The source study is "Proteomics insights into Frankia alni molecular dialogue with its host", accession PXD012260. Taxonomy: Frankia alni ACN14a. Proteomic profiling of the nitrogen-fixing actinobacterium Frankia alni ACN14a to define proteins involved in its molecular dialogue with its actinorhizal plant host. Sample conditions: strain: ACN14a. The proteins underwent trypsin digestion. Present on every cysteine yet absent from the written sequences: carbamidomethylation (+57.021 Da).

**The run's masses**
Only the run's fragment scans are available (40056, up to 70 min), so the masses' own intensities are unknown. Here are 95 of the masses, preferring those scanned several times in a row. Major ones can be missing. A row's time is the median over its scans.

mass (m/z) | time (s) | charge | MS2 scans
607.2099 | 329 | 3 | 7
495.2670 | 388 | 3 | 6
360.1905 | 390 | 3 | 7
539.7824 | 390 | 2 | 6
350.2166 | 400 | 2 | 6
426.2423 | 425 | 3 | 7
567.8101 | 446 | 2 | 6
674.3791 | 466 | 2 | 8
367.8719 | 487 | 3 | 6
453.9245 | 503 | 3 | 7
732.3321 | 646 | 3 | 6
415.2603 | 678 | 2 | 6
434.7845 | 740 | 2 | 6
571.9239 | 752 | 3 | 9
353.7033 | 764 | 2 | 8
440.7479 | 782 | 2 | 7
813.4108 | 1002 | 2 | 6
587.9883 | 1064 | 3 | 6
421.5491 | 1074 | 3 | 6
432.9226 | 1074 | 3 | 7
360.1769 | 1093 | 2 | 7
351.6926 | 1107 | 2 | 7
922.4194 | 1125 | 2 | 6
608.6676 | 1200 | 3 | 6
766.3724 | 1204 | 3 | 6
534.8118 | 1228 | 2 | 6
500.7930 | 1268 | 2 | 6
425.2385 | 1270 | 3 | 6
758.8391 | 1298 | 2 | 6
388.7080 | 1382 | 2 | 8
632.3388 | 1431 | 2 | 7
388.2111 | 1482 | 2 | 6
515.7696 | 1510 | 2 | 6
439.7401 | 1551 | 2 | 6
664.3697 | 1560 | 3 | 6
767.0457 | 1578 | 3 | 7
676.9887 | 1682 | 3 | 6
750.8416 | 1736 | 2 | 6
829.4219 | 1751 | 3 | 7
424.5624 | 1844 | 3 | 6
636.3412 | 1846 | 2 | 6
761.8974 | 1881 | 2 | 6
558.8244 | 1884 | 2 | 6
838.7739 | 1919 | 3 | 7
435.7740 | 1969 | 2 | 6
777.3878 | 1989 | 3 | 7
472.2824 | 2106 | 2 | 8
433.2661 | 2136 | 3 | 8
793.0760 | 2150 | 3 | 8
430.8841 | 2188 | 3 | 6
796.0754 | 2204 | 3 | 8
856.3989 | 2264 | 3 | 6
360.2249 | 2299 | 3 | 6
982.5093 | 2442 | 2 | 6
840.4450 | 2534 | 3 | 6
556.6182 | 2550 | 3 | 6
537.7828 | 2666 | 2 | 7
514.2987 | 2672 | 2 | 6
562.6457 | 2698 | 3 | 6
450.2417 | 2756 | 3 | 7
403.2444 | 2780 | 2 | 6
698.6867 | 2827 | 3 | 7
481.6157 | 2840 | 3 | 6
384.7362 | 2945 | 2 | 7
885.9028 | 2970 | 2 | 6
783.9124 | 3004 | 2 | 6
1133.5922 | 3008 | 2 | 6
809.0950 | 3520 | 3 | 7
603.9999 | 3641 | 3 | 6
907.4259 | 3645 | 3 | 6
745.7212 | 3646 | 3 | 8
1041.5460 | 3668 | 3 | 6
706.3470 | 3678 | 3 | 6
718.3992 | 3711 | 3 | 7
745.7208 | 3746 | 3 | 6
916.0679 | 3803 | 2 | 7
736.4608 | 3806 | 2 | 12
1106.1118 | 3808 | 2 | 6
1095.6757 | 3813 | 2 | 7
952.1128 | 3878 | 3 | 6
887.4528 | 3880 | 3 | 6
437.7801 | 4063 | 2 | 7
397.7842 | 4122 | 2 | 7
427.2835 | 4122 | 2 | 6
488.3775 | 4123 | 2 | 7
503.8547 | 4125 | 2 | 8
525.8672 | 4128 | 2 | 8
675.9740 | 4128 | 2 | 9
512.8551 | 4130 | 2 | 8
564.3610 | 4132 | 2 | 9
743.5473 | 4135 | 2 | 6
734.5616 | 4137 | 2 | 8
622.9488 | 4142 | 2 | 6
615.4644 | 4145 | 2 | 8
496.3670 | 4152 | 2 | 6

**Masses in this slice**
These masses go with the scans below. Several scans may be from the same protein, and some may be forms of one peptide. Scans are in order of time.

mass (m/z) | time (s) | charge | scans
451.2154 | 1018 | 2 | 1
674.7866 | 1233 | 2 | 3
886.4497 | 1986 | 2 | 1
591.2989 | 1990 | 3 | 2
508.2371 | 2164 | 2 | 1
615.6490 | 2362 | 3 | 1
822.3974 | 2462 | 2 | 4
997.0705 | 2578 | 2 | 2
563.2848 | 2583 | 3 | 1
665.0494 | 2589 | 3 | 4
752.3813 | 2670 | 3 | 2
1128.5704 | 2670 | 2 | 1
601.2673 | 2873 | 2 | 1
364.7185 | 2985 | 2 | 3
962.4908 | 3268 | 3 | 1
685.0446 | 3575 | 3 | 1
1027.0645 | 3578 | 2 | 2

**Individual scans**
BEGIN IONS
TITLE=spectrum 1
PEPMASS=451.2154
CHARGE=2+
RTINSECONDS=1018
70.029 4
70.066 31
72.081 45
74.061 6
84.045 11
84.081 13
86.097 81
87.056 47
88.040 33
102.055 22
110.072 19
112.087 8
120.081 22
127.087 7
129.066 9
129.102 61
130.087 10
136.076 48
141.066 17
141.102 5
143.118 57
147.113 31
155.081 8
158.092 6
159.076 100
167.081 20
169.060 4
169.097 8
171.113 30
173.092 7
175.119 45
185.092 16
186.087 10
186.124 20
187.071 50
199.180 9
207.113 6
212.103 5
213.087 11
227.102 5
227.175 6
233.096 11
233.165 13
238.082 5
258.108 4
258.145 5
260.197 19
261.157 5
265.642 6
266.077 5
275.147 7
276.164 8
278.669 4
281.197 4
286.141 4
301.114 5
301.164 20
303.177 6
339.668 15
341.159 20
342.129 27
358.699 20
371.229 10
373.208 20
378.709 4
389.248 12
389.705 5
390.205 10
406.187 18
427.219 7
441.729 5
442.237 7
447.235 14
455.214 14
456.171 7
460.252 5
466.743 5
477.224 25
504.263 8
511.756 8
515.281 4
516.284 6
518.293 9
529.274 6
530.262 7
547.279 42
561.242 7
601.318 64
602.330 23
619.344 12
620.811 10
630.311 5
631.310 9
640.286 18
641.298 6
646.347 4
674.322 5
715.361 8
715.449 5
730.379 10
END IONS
Rank 1: DANPDEIK (prob. 0.98)
Interpreted peaks: 159.076 a2, 86.097 immonium L/I, 601.318 y5, 129.102 y1-18, 187.071 b2, 87.056 immonium N, 88.040 a1, 70.066 immonium P, 147.113 y1, 342.129 int PDE, 102.055 immonium E, 301.164 y5(2+), 260.197 y2, 455.214 int PDEI, 84.081 immonium K-17, 84.045 immonium E-18, 130.087 y1-17, 371.229 y3-18, 504.263 y4, 715.361 y6, 456.171 int NPDE, 301.114 b3, 169.060 b2-18

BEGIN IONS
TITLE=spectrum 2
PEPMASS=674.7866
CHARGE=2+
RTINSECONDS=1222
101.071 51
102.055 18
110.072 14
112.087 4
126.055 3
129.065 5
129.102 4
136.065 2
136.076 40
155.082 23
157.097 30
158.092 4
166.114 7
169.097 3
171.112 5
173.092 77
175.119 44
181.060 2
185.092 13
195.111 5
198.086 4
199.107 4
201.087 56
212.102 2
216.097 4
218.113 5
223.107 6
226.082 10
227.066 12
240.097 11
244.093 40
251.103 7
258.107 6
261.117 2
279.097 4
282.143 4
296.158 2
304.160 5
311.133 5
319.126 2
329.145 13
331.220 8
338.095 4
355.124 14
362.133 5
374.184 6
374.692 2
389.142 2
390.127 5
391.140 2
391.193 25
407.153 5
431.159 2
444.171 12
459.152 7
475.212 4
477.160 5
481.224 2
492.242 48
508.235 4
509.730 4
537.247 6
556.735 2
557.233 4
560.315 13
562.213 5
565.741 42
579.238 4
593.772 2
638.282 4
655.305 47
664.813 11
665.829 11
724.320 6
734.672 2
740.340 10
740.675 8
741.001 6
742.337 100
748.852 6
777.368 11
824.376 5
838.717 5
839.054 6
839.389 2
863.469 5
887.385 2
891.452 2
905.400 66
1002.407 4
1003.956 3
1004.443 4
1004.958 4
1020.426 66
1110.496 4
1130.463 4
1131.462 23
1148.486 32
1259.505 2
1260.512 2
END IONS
Rank 1: AEQDYSYTSER (prob. 0.99)
Interpreted peaks: 742.337 y6, 173.092 a2, 905.400 y7, 1020.426 y8, 201.087 b2, 101.071 immonium Q, 492.242 y4, 655.305 y5, 175.119 y1, 565.741 y9-18(2+), 136.076 immonium Y, 244.093 int QD, 1148.486 y9, 391.193 y3, 1131.462 y9-17, 102.055 immonium E, 329.145 b3, 444.171 b4, 240.097 int EQ-18, 251.103 int YS, 258.107 int EQ, 223.107 int YS-28, 724.320 y6-18, 311.133 b3-18, 407.153 int QDY, 304.160 y2, 216.097 int QD-28, 475.212 y4-17, 1002.407 y8-18, 638.282 y5-17, 158.092 y1-17, 112.087 immonium R-17, 279.097 int DY, 1260.512 y10-17, 887.385 y7-18

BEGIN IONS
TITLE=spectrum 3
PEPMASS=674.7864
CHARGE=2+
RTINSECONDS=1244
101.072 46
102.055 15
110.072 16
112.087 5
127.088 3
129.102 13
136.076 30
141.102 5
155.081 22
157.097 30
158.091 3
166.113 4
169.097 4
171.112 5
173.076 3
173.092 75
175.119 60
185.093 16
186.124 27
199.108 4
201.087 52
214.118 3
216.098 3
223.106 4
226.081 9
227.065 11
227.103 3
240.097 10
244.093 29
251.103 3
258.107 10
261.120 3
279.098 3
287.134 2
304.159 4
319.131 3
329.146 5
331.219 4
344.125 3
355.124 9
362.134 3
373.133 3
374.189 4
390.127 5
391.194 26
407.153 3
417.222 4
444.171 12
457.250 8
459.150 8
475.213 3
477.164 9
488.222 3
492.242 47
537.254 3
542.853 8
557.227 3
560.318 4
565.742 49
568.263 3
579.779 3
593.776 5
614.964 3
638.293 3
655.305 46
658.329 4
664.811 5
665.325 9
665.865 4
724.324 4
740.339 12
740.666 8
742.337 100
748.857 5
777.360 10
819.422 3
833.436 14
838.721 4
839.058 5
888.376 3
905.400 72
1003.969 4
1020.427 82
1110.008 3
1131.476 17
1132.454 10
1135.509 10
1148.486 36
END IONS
The same precursor as scan 2 and at about the same time. Recurring here: that scan's y2, y3, y4, y5, y6, y7, y8 and y9.
Rank 1: AEQDYSYTSER (prob. 0.99)
Interpreted peaks: 742.337 y6, 1020.427 y8, 173.092 a2, 905.400 y7, 175.119 y1, 201.087 b2, 565.742 y9-18(2+), 492.242 y4, 655.305 y5, 101.072 immonium Q, 1148.486 y9, 136.076 immonium Y, 244.093 int QD, 391.194 y3, 102.055 immonium E, 444.171 b4, 258.107 int EQ, 240.097 int EQ-18, 355.124 int EQD-18, 329.146 b3, 112.087 immonium R-17, 304.159 y2, 223.106 int YS-28, 724.324 y6-18, 888.376 y7-17, 407.153 int QDY, 279.098 int DY, 251.103 int YS, 216.098 int QD-28, 475.213 y4-17, 373.133 int EQD, 158.091 y1-17, 287.134 y2-17

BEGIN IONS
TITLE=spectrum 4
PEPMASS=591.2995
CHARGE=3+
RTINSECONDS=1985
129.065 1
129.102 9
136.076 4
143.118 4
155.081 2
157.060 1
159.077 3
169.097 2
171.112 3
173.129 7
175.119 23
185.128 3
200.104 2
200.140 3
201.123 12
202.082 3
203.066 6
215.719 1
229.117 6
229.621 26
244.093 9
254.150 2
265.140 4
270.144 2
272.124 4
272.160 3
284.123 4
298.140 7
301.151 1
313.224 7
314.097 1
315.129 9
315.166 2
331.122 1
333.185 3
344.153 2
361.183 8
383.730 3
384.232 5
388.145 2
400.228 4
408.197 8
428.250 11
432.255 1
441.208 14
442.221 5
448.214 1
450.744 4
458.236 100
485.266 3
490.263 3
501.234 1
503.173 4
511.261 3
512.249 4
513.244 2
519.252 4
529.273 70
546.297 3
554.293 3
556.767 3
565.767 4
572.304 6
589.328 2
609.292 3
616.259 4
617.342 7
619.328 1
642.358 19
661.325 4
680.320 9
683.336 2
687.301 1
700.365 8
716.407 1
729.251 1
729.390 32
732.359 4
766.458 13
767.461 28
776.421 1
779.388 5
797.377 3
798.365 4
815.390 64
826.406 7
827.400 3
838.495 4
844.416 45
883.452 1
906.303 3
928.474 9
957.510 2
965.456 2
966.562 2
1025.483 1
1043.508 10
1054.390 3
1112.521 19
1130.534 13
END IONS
Rank 1: KALDGSQDIDSLAPGER (prob. 0.99)
Interpreted peaks: 458.236 y4, 529.273 y5, 815.390 b8, 844.416 y8, 729.390 y7, 229.621 y4(2+), 175.119 y1, 1112.521 b11-18, 642.358 y6, 441.208 y4-17, 1130.534 b11, 201.123 int SL, 428.250 b4, 1043.508 b10, 244.093 int QD, 928.474 b9, 700.365 b7, 408.197 b8(2+), 361.183 y3, 826.406 y8-18, 313.224 b3, 173.129 int SL-28, 229.117 int LD, 203.066 int DS, 572.304 b6, 512.249 y5-17, 265.140 y5(2+), 284.123 int PGE, 565.767 b11(2+), 798.365 b8-17, 797.377 b8-18, 511.261 y5-18, 554.293 b6-18, 200.140 b2, 185.128 int AL, 556.767 b11-18(2+), 485.266 b5, 388.145 int DGSQ, 957.510 y9, 513.244 b10-18(2+), 155.081 int PG, 169.097 int AP, 683.336 b7-17, 344.153 y3-17, 1025.483 b10-18
Looks chimeric with: SAIYTTSDAQAAAADASR, charge 3, m/z 590.61; its peaks: 159.077 b2, 272.160 b3, 448.214 y4, 519.252 y5, 661.325 y7, 732.359 y8

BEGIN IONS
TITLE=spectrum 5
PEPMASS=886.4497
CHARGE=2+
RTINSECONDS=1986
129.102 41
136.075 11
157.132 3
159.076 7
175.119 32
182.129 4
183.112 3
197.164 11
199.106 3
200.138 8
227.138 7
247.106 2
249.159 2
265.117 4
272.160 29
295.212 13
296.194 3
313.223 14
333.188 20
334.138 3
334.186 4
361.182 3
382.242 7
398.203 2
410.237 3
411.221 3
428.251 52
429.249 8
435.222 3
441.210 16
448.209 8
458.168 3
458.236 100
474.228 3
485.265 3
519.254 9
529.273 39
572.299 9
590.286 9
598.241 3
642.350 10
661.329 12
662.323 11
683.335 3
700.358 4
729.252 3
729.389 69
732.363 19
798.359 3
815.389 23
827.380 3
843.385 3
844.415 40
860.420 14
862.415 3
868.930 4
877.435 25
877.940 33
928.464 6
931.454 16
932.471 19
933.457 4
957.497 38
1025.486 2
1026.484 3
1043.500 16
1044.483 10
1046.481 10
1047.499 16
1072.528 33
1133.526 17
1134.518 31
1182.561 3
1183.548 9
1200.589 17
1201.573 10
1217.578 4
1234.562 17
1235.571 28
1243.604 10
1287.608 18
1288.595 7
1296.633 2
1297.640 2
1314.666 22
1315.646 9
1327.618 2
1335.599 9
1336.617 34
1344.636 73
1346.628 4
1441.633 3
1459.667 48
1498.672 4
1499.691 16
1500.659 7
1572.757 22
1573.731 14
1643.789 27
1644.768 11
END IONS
Same neutral mass as scan 4, in a different charge state and at about the same time. Recurring here: scan 4's y1, y3, y4, y5, y6, y7, y8 and y9.
Rank 1: KALDGSQDIDSLAPGER (prob. 0.90)
Interpreted peaks: 458.236 y4, 1344.636 y13, 729.389 y7, 428.251 b4, 1459.667 y14, 844.415 y8, 529.273 y5, 957.497 y9, 877.940 precursor-17(2+), 1072.528 y10, 175.119 y1, 1643.789 y16, 877.435 precursor-18(2+), 815.389 b8, 1314.666 b13, 1572.757 y15, 1287.608 y12, 1200.589 y11, 1043.500 b10, 441.210 y4-17, 313.223 b3, 295.212 b3-18, 642.350 y6, 1243.604 b12, 1183.548 y11-17, 572.299 b6, 200.138 b2, 928.464 b9, 700.358 b7, 182.129 b2-18, 410.237 b4-18, 361.182 y3, 1182.561 y11-18, 1026.484 b10-17, 683.335 b7-17, 798.359 b8-17, 411.221 b4-17, 296.194 b3-17, 183.112 b2-17, 827.380 y8-17, 1025.486 b10-18, 1297.640 b13-17, 1296.633 b13-18, 1327.618 y13-17
Looks chimeric with: SAIYTTSDAQAAAADASR, charge 2, m/z 885.42; its peaks: 159.076 b2, 272.160 b3, 333.188 y3, 435.222 b4, 519.254 y5, 590.286 y6, 661.329 y7, 732.363 y8, 860.420 y9, 931.454 y10, 1046.481 y11, 1234.562 y13, 1498.672 y15

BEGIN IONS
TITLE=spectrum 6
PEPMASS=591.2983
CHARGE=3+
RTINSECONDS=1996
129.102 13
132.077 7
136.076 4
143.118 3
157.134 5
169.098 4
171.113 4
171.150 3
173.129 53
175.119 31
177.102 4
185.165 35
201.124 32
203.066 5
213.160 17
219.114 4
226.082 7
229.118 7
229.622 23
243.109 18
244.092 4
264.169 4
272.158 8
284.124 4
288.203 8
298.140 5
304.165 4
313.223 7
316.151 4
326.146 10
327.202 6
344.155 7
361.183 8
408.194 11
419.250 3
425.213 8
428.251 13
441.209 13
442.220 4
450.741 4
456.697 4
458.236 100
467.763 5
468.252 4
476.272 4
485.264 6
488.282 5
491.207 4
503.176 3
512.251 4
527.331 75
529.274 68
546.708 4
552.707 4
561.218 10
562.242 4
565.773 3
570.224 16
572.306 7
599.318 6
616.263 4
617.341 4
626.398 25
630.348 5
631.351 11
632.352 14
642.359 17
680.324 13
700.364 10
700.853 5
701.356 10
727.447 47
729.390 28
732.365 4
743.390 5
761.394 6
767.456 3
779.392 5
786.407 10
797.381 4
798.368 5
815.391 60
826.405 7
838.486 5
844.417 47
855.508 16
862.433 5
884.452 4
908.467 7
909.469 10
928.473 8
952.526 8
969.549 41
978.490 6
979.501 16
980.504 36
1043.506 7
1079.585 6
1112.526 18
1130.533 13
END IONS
The same precursor as scan 4 and at about the same time. Recurring here: that scan's y1, y3, y4, y4(2+), y5, y6, y7 and y8.
Rank 1: KALDGSQDIDSLAPGER (prob. 0.99)
Interpreted peaks: 458.236 y4, 529.274 y5, 815.391 b8, 173.129 int SL-28, 844.417 y8, 201.124 int SL, 175.119 y1, 729.390 y7, 229.622 y4(2+), 1112.526 b11-18, 642.359 y6, 1130.533 b11, 441.209 y4-17, 428.251 b4, 408.194 b8(2+), 700.364 b7, 272.158 int SLA, 928.473 b9, 361.183 y3, 1043.506 b10, 572.306 b6, 229.118 int LD, 826.405 y8-18, 344.155 y3-17, 313.223 b3, 798.368 b8-17, 203.066 int DS, 298.140 int IDS-18, 244.092 int QD, 284.124 int PGE, 797.381 b8-18, 304.165 y2, 512.251 y5-17, 316.151 int IDS, 169.098 int AP, 565.773 b11(2+)
Looks chimeric with: IVNQTVPAALR, charge 2, m/z 591.35; its peaks: 213.160 b2, 288.203 y2, 327.202 b3, 527.331 y5, 626.398 y6, 727.447 y7, 855.508 y8, 969.549 y9

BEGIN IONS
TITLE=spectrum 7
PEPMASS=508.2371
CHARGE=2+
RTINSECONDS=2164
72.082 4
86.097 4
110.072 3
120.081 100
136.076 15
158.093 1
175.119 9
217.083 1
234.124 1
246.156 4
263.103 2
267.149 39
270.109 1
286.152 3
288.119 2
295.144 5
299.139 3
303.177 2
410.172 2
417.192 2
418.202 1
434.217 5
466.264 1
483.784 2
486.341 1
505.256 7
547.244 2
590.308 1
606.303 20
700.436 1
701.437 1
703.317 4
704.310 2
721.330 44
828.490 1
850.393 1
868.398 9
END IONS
Rank 1: FFDTAMQR (prob. 0.99)
Interpreted peaks: 120.081 immonium F, 721.330 y6, 267.149 a2, 606.303 y5, 868.398 y7, 175.119 y1, 505.256 y4, 295.144 b2, 434.217 y3, 703.317 y6-18, 286.152 y2-17, 303.177 y2, 704.310 y6-17, 288.119 int DTA, 263.103 int FD, 417.192 y3-17, 410.172 b3, 270.109 int DTA-18, 217.083 int DT, 850.393 y7-18, 158.093 y1-17

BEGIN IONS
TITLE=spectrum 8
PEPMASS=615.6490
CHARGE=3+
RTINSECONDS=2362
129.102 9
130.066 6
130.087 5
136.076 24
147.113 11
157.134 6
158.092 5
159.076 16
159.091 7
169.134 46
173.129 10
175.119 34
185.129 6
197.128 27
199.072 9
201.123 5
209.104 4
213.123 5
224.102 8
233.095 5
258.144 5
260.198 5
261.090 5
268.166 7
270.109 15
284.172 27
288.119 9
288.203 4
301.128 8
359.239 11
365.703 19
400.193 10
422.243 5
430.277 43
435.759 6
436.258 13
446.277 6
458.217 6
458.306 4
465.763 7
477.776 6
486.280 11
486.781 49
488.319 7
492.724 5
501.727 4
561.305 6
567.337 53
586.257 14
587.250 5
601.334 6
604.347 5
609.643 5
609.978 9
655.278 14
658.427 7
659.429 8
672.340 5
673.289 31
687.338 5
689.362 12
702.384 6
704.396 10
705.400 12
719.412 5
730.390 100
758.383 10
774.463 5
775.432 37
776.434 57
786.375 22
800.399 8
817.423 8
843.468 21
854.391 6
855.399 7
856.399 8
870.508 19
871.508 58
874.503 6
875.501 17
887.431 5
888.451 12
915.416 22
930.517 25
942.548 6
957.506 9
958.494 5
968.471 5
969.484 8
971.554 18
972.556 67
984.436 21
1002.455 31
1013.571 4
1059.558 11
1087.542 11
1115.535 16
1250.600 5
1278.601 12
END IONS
Rank 1: RQN[+0.9840]GESLESIYHAAIR (prob. 0.95)
Interpreted peaks: 730.390 y6, 567.337 y5, 430.277 y4, 175.119 y1, 1002.455 b9, 673.289 b6, 284.172 y5(2+), 930.517 y8, 136.076 immonium Y, 786.375 b7, 915.416 b8, 984.436 b9-18, 365.703 y6(2+), 1115.535 b10, 655.278 b6-18, 586.257 b5, 1278.601 b11, 359.239 y3, 1059.558 y9, 1087.542 a10, 758.383 a7, 400.193 b3, 173.129 int SL-28, 609.978 precursor-17(3+), 301.128 int YH, 465.763 y8(2+), 157.134 int AI-28, 185.129 int AI, 458.217 b8(2+), 609.643 precursor-18(3+), 492.724 b9-18(2+), 158.092 y1-17, 201.123 int SL, 422.243 y7(2+), 1250.600 a11, 209.104 int HA, 288.203 y2, 501.727 b9(2+)

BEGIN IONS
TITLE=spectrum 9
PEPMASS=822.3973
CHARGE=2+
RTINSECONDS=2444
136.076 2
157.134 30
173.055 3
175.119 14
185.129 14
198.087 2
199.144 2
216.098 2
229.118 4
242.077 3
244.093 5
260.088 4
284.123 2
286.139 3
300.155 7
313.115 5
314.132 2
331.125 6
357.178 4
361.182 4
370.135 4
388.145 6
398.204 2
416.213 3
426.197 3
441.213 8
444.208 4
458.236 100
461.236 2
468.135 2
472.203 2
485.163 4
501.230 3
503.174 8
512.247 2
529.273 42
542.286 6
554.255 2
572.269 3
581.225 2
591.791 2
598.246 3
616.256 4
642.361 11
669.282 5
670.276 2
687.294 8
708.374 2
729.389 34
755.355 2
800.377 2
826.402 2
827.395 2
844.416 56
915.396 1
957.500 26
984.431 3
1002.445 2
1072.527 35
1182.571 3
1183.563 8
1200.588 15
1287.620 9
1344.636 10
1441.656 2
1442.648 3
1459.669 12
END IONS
Relative to scan 6, this peptide measures about 128.09 Da lighter. Shared peaks include scan 6's y1, y3, y4, y5, y6, y7 and y8. Moved by the same mass: scan 6's b3 to 185.129 (b2 here), b4 to 300.155 (b3 here), b6 to 444.208 (b5 here), b7 to 572.269 (b6 here), b8 to 687.294 (b7 here).
Rank 1: ALDGSQDIDSLAPGER (prob. 0.99)
Interpreted peaks: 458.236 y4, 844.416 y8, 529.273 y5, 1072.527 y10, 729.389 y7, 157.134 a2, 957.500 y9, 1200.588 y11, 175.119 y1, 185.129 b2, 1459.669 y14, 642.361 y6, 1344.636 y13, 1287.620 y12, 441.213 y4-17, 687.294 b7, 1183.563 y11-17, 300.155 b3, 388.145 int DGSQ, 331.125 int SQD, 313.115 int SQD-18, 244.093 int QD, 669.282 b7-18, 357.178 b4, 229.118 int LD, 444.208 b5, 260.088 int DGS, 361.182 y3, 242.077 int DGS-18, 984.431 b10-18, 426.197 b5-18, 572.269 b6, 1182.571 y11-18, 416.213 a5, 173.055 int DG, 286.139 int LDG, 1442.648 y14-17, 1002.445 b10, 800.377 b8, 216.098 int SQ, 826.402 y8-18, 198.087 int SQ-18, 554.255 b6-18, 512.247 y5-17, 827.395 y8-17, 591.791 y11-18(2+), 284.123 int PGE, 1441.656 y14-18, 472.203 int QDID

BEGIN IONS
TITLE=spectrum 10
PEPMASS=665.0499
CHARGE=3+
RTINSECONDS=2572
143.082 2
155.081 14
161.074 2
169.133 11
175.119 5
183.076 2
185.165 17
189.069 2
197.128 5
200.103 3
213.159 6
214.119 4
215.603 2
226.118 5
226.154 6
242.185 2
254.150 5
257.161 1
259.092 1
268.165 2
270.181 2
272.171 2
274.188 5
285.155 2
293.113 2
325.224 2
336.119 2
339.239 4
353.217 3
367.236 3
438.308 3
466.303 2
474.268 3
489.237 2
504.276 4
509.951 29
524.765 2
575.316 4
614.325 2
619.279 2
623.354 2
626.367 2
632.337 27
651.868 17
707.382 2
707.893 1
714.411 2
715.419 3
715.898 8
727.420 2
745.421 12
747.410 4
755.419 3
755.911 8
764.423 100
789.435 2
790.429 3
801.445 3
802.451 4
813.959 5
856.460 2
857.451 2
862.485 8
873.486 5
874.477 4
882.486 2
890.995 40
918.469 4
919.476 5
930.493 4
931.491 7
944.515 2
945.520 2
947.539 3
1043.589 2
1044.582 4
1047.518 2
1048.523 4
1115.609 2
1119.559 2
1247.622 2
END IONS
Rank 1: VLGPVPQGGQGLYVVTRPR (prob. 0.99)
Interpreted peaks: 764.423 y14(2+), 890.995 y17(2+), 185.165 a2, 651.868 y12(2+), 155.081 int GP, 169.133 int PV-28, 862.485 y16(2+), 755.911 y14-17(2+), 715.898 y13(2+), 213.159 b2, 813.959 y15(2+), 226.118 int PQ, 873.486 y7-17, 197.128 int PV, 175.119 y1, 254.150 int GPV, 339.239 a4, 438.308 a5, 947.539 y18(2+), 755.419 y14-18(2+), 367.236 b4, 272.171 y2, 707.382 y13-17(2+), 270.181 b3, 882.486 y17-17(2+), 466.303 b5, 242.185 a3, 1043.589 y9-17, 268.165 int LGP, 623.354 y11(2+)
Looks chimeric with: GMLKPVYEEAQLGTAEVR, charge 3, m/z 664.35; its peaks: 189.069 b2, 274.188 y2, 474.268 y4, 575.316 y5, 626.367 b6, 632.337 y6, 745.421 y7, 789.435 b7, 944.515 y9, 1047.518 b9

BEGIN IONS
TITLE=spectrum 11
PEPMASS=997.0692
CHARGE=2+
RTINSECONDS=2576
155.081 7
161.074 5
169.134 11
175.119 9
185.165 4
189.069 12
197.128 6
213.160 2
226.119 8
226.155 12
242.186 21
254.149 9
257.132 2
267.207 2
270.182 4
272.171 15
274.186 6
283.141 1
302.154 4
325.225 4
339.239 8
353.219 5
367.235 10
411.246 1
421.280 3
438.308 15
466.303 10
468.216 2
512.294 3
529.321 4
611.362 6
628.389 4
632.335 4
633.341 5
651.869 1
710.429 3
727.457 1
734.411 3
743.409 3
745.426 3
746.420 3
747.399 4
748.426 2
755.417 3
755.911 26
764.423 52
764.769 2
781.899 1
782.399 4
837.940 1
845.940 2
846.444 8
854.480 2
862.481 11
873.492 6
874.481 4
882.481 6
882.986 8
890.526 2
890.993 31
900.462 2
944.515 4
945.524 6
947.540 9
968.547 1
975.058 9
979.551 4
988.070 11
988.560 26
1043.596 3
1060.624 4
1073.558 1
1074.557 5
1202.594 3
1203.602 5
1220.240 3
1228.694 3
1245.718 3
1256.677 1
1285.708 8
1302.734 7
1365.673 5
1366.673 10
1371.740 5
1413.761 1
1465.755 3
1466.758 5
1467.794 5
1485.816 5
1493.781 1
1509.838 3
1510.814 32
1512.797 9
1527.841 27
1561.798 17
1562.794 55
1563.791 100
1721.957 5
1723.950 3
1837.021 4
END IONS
Same neutral mass as scan 10, at another charge and at about the same time. The peaks in common include that scan's b5, y1, y2, y12(2+), y14(2+), y16(2+), y17(2+) and y18(2+).
Rank 1: VLGPVPQGGQGLYVVTRPR (prob. 0.99)
Interpreted peaks: 764.423 y14(2+), 1510.814 y14-17, 890.993 y17(2+), 1527.841 y14, 988.560 precursor-17(2+), 755.911 y14-17(2+), 242.186 a3, 272.171 y2, 438.308 a5, 862.481 y16(2+), 988.070 precursor-18(2+), 169.134 int PV-28, 367.235 b4, 466.303 b5, 175.119 y1, 947.540 y18(2+), 254.149 int GPV, 882.986 y17-17(2+) isotope, 226.119 int PQ, 1285.708 y12-17, 339.239 a4, 155.081 int GP, 1302.734 y12, 873.492 y7-17, 882.481 y17-17(2+), 197.128 int PV, 611.362 y5-17, 1721.957 b17, 529.321 y4, 185.165 a2, 628.389 y5, 270.182 b3, 1060.624 y9, 1245.718 y11, 1043.596 y9-17, 1228.694 y11-17, 1509.838 y14-18, 512.294 y4-17, 755.417 y14-18(2+), 710.429 y6-17, 1723.950 y16, 890.526 y7, 213.160 b2, 748.426 b8, 411.246 y3-17, 727.457 y6, 1413.761 y13-17, 283.141 int PQG, 651.869 y12(2+)
Looks chimeric with: GMLKPVYEEAQLGTAEVR, charge 2, m/z 996.02; its peaks: 189.069 b2, 274.186 y2, 302.154 b3, 632.335 y6, 745.426 y7, 944.515 y9, 1073.558 y10, 1202.594 y11, 1365.673 y12

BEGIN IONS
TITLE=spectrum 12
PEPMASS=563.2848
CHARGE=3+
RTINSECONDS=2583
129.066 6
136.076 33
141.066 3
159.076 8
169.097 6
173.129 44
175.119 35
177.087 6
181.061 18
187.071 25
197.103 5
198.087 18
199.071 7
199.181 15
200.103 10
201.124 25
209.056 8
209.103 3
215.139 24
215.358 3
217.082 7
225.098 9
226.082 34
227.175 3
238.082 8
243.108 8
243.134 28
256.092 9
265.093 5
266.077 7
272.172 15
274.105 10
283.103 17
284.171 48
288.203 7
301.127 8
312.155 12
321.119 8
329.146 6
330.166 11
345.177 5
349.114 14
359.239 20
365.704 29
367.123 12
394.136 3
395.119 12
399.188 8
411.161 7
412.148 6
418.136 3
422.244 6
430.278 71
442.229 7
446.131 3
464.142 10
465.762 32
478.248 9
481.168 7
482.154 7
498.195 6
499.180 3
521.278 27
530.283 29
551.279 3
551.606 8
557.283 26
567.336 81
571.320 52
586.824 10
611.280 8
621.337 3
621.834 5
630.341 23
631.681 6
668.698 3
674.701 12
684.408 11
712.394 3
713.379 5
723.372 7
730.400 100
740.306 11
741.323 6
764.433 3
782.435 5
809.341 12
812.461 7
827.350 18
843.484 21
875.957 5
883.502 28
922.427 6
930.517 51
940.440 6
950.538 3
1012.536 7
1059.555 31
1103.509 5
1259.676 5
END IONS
Compared with scan 8, this peptide measures about 157.09 Da lighter. Shared peaks include that scan's y5, y5(2+), y6, y6(2+), y7(2+), y8, y8(2+) and y9.
Rank 1: QNGESLESIYHAAIR (prob. 0.99)
Interpreted peaks: 730.400 y6, 567.336 y5, 430.278 y4, 930.517 y8, 284.171 y5(2+), 173.129 int SL-28, 175.119 y1, 226.082 b2-17, 136.076 immonium Y, 465.762 y8(2+), 1059.555 y9, 365.704 y6(2+), 530.283 y9(2+), 521.278 y9-18(2+), 557.283 precursor-18(3+), 187.071 int GE, 201.124 int SL, 630.341 y11(2+), 843.484 y7, 359.239 y3, 827.350 b8-18, 283.103 b3-17, 312.155 int ESL-18, 330.166 int ESL, 274.105 int GES, 586.824 y10(2+), 225.098 b2-18, 256.092 int GES-18, 243.108 b2, 159.076 int GE-28, 611.280 b6-18, 217.082 int ES, 288.203 y2, 199.071 int ES-18, 411.161 b4-18, 723.372 y13(2+), 940.440 b9-18, 412.148 b4-17, 422.244 y7(2+), 498.195 b5-18, 1103.509 b10-18, 1259.676 y11, 621.834 y11-17(2+), 713.379 y6-17, 499.180 b5-17, 209.103 int HA, 621.337 y11-18(2+)
Looks chimeric with: IEAQIPGLER, charge 2, m/z 563.32; its peaks: 243.134 b2, 442.229 b4, 571.320 y5, 684.408 y6, 812.461 y7, 883.502 y8, 1012.536 y9

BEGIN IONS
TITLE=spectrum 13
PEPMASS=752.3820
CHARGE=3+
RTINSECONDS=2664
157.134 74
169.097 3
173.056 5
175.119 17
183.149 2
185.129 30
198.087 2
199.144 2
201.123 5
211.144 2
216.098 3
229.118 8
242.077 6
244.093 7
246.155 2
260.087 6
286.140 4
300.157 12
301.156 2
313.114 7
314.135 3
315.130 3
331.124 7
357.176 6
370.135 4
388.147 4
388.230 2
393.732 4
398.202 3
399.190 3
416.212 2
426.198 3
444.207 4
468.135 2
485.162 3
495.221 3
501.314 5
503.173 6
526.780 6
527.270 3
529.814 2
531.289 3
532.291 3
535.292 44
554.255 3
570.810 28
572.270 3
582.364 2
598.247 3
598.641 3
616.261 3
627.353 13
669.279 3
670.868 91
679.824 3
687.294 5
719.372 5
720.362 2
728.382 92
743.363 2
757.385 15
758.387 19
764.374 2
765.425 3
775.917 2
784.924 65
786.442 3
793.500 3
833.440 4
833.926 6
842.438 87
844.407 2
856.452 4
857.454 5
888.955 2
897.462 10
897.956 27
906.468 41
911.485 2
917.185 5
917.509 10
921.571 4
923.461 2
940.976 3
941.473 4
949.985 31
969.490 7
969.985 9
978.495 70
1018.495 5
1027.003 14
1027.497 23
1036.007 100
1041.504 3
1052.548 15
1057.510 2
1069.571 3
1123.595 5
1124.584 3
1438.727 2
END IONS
Compared with scan 9, the neutral mass is about 611.34 Da heavier. Recurring here: scan 9's b2, b3, b4, b5, b6, b7 and y1. Moved by the same mass: that scan's y4 to 1069.571 (y10 here).
Rank 1: ALDGSQDIDSLAPGERELAAAR (prob. 0.99)
Interpreted peaks: 1036.007 y20(2+), 728.382 y14(2+), 670.868 y13(2+), 842.438 y16(2+), 157.134 a2, 978.495 y19(2+), 784.924 y15(2+), 535.292 y10(2+), 906.468 y17(2+), 949.985 y18(2+), 185.129 b2, 570.810 y11(2+), 897.956 y17-17(2+), 1027.497 y20-17(2+), 175.119 y1, 1052.548 y10-17, 1027.003 y20-18(2+), 627.353 y12(2+), 300.157 b3, 897.462 y17-18(2+), 969.985 y19-18(2+) isotope, 229.118 int LD, 331.124 int SQD, 969.490 y19-18(2+), 244.093 int QD, 313.114 int SQD-18, 260.087 int DGS, 357.176 b4, 526.780 y10-17(2+), 242.077 int DGS-18, 833.926 y16-17(2+), 173.056 int DG, 501.314 y5, 1123.595 y11-17, 719.372 y14-18(2+), 201.123 int SL, 687.294 b7, 388.147 int DGSQ, 286.140 int LDG, 941.473 y18-17(2+), 444.207 b5, 393.732 y7(2+), 554.255 b6-18, 1069.571 y10, 426.198 b5-18, 216.098 int SQ, 940.976 y18-18(2+), 669.279 b7-18, 572.270 b6, 169.097 int AP, 198.087 int SQ-18, 416.212 a5, 246.155 y2, 1438.727 y14-17, 775.917 y15-18(2+), 388.230 y4

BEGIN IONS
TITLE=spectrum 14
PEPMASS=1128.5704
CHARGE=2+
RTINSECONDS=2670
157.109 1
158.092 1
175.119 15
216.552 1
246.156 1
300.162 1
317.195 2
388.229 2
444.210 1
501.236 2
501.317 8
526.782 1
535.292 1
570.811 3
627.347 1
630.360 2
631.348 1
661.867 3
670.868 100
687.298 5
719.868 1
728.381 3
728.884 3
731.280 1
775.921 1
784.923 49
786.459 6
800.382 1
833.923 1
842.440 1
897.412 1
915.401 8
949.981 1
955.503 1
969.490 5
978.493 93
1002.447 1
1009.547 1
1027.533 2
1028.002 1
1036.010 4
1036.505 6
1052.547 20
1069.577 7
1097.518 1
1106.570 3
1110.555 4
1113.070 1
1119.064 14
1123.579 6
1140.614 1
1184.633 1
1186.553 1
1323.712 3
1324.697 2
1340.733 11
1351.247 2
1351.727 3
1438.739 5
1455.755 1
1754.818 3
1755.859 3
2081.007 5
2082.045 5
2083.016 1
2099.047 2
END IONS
Rank 1: ALDGSQDIDSLAPGERELAAAR isolated at M+1 (prob. 0.99)
Interpreted peaks: 670.868 y13(2+), 978.493 y19(2+), 784.923 y15(2+), 1052.547 y10-17, 175.119 y1, 1119.064 precursor-18(2+), 1340.733 y13, 915.401 b9, 501.317 y5, 1069.577 y10, 1123.579 y11-17, 1036.505 y20(2+) isotope, 786.459 y7, 2081.007 b21, 969.490 y19-18(2+), 1438.739 y14-17, 687.298 b7, 1036.010 y20(2+), 728.884 y14(2+) isotope, 1323.712 y13-17, 661.867 y13-18(2+), 1754.818 b17, 728.381 y14(2+), 570.811 y11(2+), 388.229 y4, 317.195 y3, 630.360 y6, 1097.518 b11-18, 1186.553 b12, 246.156 y2, 719.868 y14-17(2+), 833.923 y16-17(2+), 842.440 y16(2+), 1455.755 y14, 949.981 y18(2+), 1140.614 y11, 955.503 y9-17, 157.109 y1-18, 800.382 b8, 300.162 y3-17, 158.092 y1-17, 775.921 y15-18(2+), 1002.447 b10, 444.210 b5, 627.347 y12(2+)

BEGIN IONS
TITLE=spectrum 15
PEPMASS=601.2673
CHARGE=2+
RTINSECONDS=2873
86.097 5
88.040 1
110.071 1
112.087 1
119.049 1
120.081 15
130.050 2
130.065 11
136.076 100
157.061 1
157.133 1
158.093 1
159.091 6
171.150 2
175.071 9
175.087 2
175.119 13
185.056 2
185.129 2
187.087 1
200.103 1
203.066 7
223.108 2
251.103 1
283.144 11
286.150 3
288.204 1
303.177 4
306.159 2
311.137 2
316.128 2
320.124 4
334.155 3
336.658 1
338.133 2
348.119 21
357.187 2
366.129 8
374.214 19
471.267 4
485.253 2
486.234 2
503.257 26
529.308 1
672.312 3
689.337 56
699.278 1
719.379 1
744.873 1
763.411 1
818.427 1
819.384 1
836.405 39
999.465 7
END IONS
Rank 1: DSYFWEAQR (prob. 0.99)
Interpreted peaks: 136.076 immonium Y, 689.337 y5, 836.405 y6, 503.257 y4, 348.119 b3-18, 374.214 y3, 120.081 immonium F, 175.119 y1, 283.144 int YF-28, 175.071 a2, 366.129 b3, 999.465 y7, 203.066 b2, 159.091 immonium W, 303.177 y2, 672.312 y5-17, 334.155 int FW, 286.150 y2-17, 357.187 y3-17, 223.108 int SY-28, 311.137 int YF, 306.159 int FW-28, 486.234 y4-17, 316.128 int WE, 338.133 a3, 185.056 b2-18, 158.093 y1-17, 336.658 y5-17(2+), 819.384 y6-17, 699.278 b5, 200.103 int AQ, 251.103 int SY, 112.087 immonium R-17, 88.040 a1

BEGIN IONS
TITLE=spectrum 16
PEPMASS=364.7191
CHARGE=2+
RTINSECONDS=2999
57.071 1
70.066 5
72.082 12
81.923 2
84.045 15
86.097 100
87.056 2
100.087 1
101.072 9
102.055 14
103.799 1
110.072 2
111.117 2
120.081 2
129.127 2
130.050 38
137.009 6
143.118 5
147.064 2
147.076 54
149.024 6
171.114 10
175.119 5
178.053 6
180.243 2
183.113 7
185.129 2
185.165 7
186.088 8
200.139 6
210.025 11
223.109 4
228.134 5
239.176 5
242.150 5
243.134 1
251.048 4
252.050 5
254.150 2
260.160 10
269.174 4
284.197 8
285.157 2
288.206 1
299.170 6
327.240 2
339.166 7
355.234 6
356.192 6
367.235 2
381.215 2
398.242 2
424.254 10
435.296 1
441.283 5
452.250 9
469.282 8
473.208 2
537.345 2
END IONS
Rank 1: LGLANLQ (prob. 0.95)
Interpreted peaks: 86.097 immonium L/I, 147.076 y1, 130.050 y1-17, 84.045 immonium Q-17, 171.114 b2, 260.160 y2, 452.250 b5-17, 101.072 immonium Q, 186.088 int AN, 284.197 b3, 469.282 b5, 355.234 b4, 356.192 y3-18, 299.170 int LAN, 200.139 int NL-28, 143.118 a2, 242.150 y2-18, 228.134 int NL, 441.283 a5, 87.056 immonium N, 327.240 a4, 185.129 int LA, 243.134 y2-17

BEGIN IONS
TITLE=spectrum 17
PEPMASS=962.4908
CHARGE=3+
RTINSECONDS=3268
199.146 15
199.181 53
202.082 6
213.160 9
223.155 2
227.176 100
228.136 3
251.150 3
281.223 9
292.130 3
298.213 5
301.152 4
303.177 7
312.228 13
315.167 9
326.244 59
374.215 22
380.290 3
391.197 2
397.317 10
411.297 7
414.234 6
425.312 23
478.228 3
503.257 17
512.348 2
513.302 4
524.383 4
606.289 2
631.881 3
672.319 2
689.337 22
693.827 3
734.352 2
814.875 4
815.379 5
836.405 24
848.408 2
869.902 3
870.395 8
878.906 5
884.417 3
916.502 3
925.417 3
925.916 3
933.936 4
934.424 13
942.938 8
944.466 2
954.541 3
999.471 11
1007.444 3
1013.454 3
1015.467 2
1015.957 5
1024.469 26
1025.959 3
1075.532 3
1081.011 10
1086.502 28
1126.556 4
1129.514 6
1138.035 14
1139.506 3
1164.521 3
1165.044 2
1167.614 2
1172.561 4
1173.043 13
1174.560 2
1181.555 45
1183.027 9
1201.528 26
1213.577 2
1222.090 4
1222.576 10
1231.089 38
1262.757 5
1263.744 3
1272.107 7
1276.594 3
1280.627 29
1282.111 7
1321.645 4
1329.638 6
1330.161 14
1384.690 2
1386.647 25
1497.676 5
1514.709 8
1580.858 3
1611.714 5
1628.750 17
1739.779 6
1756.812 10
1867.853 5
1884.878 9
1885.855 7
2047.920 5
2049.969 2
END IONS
Relative to scan 15, this peptide measures about 1683.93 Da heavier. The peaks in common include that scan's y2, y3, y4, y5, y6 and y7.
Rank 1: LLVVVSNLYQQNQGKDSYFWEAQR (prob. 0.99)
Interpreted peaks: 227.176 b2, 326.244 b3, 199.181 a2, 1181.555 y19(2+), 1231.089 y20(2+), 1280.627 y21(2+), 1086.502 y8, 1024.469 y16(2+), 1201.528 y9, 1386.647 y11, 836.405 y6, 425.312 b4, 374.215 y3, 689.337 y5, 1628.750 y13, 503.257 y4, 199.146 int VV, 1330.161 y22(2+), 1138.035 y18(2+), 312.228 int LVV, 1173.043 y19-17(2+), 934.424 y15-17(2+), 999.471 y7, 1081.011 y17(2+), 1756.812 y14, 397.317 a4, 1222.576 y20-17(2+), 315.167 int SNL, 1884.878 y15, 213.160 int LV, 1514.709 y12, 942.938 y15(2+), 870.395 y14-17(2+), 411.297 int LVVV, 1272.107 y21-17(2+), 303.177 y2, 202.082 int SN, 1739.779 y14-17, 1329.638 y10, 414.234 int VSNL, 1129.514 y18-17(2+), 1867.853 y15-17, 1497.676 y12-17, 298.213 int VVV, 878.906 y14(2+), 2047.920 y16, 1015.957 y16-17(2+), 1611.714 y13-17, 815.379 y13(2+) isotope, 1321.645 y22-17(2+), 933.936 y15-18(2+), 1222.090 y20-18(2+), 524.383 b5, 814.875 y13(2+), 301.152 int VSN, 228.136 int NL, 292.130 int YQ, 478.228 int SNLY, 693.827 y11(2+), 869.902 y14-18(2+), 672.319 y5-17, 1015.467 y16-18(2+), 391.197 int NLY

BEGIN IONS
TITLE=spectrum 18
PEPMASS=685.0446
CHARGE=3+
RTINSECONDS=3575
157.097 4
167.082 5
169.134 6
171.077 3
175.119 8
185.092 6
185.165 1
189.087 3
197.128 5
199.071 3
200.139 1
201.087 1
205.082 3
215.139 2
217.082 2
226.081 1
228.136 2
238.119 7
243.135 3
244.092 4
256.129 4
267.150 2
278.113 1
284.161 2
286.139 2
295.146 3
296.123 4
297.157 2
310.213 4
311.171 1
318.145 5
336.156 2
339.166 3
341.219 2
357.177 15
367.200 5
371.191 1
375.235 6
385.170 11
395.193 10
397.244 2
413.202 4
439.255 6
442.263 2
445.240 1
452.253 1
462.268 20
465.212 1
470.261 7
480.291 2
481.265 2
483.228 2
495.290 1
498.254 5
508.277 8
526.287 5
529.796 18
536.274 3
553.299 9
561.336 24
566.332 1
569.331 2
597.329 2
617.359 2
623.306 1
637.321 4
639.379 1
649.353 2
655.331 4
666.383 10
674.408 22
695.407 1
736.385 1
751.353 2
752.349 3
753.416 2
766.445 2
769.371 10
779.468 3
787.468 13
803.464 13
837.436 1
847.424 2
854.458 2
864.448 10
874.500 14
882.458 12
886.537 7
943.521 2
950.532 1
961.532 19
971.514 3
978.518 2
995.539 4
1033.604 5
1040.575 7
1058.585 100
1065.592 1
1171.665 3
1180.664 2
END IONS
Rank 1: ESPVIENLLPSAELVSSLR (prob. 0.99)
Interpreted peaks: 1058.585 y10, 561.336 y5, 462.268 y4, 961.532 y9, 529.796 y10(2+), 357.177 int IEN, 874.500 y8, 803.464 y7, 882.458 b8, 385.170 int PSAE, 395.193 b4-18, 864.448 b8-18, 769.371 b7, 666.383 int PVIENL, 553.299 int PVIEN, 508.277 b5-18, 175.119 y1, 1040.575 y10-18, 470.261 int IENL, 238.119 int PSA-18, 169.134 int PV-28, 439.255 int PVIE, 185.092 int SP, 375.235 y3, 526.287 b5, 197.128 int PV, 498.254 int PSAEL, 167.082 int SP-18, 310.213 int PVI, 157.097 int SP-28, 637.321 b6-18, 244.092 int EN, 655.331 b6, 256.129 int PSA, 296.123 b3-18, 995.539 b9, 413.202 b4, 1171.665 y11, 752.349 b7-17, 189.087 a2, 243.135 int IE, 339.166 int IEN-18, 199.071 b2-18, 228.136 int NL, 943.521 y9-18, 597.329 int PSAELV, 217.082 b2, 284.161 int SPV, 341.219 int NLL, 286.139 a3, 854.458 a8, 481.265 y9(2+), 978.518 b9-17, 215.139 int IE-28, 397.244 int SPVI, 200.139 int NL-28, 201.087 int AE, 226.081 int EN-18, 445.240 y4-17

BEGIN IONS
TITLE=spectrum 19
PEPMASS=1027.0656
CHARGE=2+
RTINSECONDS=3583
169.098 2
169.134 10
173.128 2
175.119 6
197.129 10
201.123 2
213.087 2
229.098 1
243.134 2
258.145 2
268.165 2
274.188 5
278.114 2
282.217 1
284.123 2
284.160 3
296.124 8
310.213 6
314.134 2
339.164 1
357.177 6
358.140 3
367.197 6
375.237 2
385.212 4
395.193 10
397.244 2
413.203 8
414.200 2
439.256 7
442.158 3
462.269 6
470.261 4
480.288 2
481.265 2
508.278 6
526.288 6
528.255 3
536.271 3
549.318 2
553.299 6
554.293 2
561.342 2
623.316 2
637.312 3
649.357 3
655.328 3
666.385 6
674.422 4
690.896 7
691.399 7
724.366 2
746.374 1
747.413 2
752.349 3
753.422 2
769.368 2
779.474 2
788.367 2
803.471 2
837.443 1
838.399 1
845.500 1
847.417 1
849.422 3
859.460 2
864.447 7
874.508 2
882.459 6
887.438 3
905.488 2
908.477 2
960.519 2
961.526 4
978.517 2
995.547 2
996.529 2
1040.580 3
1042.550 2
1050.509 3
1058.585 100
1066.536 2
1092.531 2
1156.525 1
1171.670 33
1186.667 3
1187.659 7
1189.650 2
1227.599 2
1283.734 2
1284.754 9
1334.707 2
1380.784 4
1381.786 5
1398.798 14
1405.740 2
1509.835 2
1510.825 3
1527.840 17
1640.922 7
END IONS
Same neutral mass as scan 18, in a different charge state and at about the same time. The peaks in common include that scan's y4, y5, y7, y8, y9, y9(2+), y10 and y11.
Rank 1: ESPVIENLLPSAELVSSLR (prob. 0.99)
Interpreted peaks: 1058.585 y10, 1171.670 y11, 1527.840 y14, 1398.798 y13, 169.134 int PV-28, 197.129 int PV, 395.193 b4-18, 1284.754 y12, 296.124 b3-18, 413.203 b4, 691.399 y13-17(2+), 439.256 int PVIE, 1640.922 y15, 864.447 b8-18, 690.896 y13-18(2+), 666.385 int PVIENL, 310.213 int PVI, 553.299 int PVIEN, 357.177 int IEN, 526.288 b5, 508.278 b5-18, 175.119 y1, 882.459 b8, 462.269 y4, 1381.786 y13-17, 961.526 y9, 674.422 y6, 385.212 a4, 470.261 int IENL, 1380.784 y13-18, 655.328 b6, 752.349 b7-17, 284.160 int SPV, 1510.825 y14-17, 637.312 b6-18, 1040.580 y10-18, 314.134 b3, 995.547 b9, 201.123 int SL, 769.368 b7, 803.471 y7, 375.237 y3, 243.134 int IE, 561.342 y5, 978.517 b9-17, 173.128 int SL-28, 874.508 y8, 481.265 y9(2+), 397.244 int SPVI, 1509.835 y14-18, 339.164 int IEN-18

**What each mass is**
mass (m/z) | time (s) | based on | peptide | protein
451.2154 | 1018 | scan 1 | DANPDEIK | Halogenase (Q0RGW0)
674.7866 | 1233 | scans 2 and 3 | AEQDYSYTSER | Halogenase (Q0RGW0)
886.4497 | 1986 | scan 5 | KALDGSQDIDSLAPGER | Halogenase (Q0RGW0)
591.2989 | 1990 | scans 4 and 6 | KALDGSQDIDSLAPGER | Halogenase (Q0RGW0)
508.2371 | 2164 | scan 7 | FFDTAMQR | Halogenase (Q0RGW0)
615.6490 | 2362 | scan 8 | RQN[+0.9840]GESLESIYHAAIR | Halogenase (Q0RGW0)
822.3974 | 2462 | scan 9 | ALDGSQDIDSLAPGER | Halogenase (Q0RGW0)
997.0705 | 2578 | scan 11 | VLGPVPQGGQGLYVVTRPR | Halogenase (Q0RGW0)
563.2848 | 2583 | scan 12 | QNGESLESIYHAAIR | Halogenase (Q0RGW0)
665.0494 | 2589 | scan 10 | VLGPVPQGGQGLYVVTRPR | Halogenase (Q0RGW0)
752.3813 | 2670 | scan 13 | ALDGSQDIDSLAPGERELAAAR | Halogenase (Q0RGW0)
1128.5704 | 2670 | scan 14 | ALDGSQDIDSLAPGERELAAAR isolated at M+1 | Halogenase (Q0RGW0)
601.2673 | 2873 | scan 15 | DSYFWEAQR | Halogenase (Q0RGW0)
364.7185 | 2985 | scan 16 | LGLANLQ | Halogenase (Q0RGW0)
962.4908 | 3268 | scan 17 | LLVVVSNLYQQNQGKDSYFWEAQR | Halogenase (Q0RGW0)
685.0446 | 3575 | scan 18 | ESPVIENLLPSAELVSSLR | Halogenase (Q0RGW0)
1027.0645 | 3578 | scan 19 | ESPVIENLLPSAELVSSLR | Halogenase (Q0RGW0)

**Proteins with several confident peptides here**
- Scans 1, 2, 3, 4, 5, 6, 7, 8, 9, 10, 11, 12, 13, 14, 15, 16, 17, 18 and 19: 13 peptides of Halogenase (FRAAL4634, Q0RGW0). These scans cover residues 241-286, 352-375, 380-387, 443-465 and 468-501 of its 501 residues.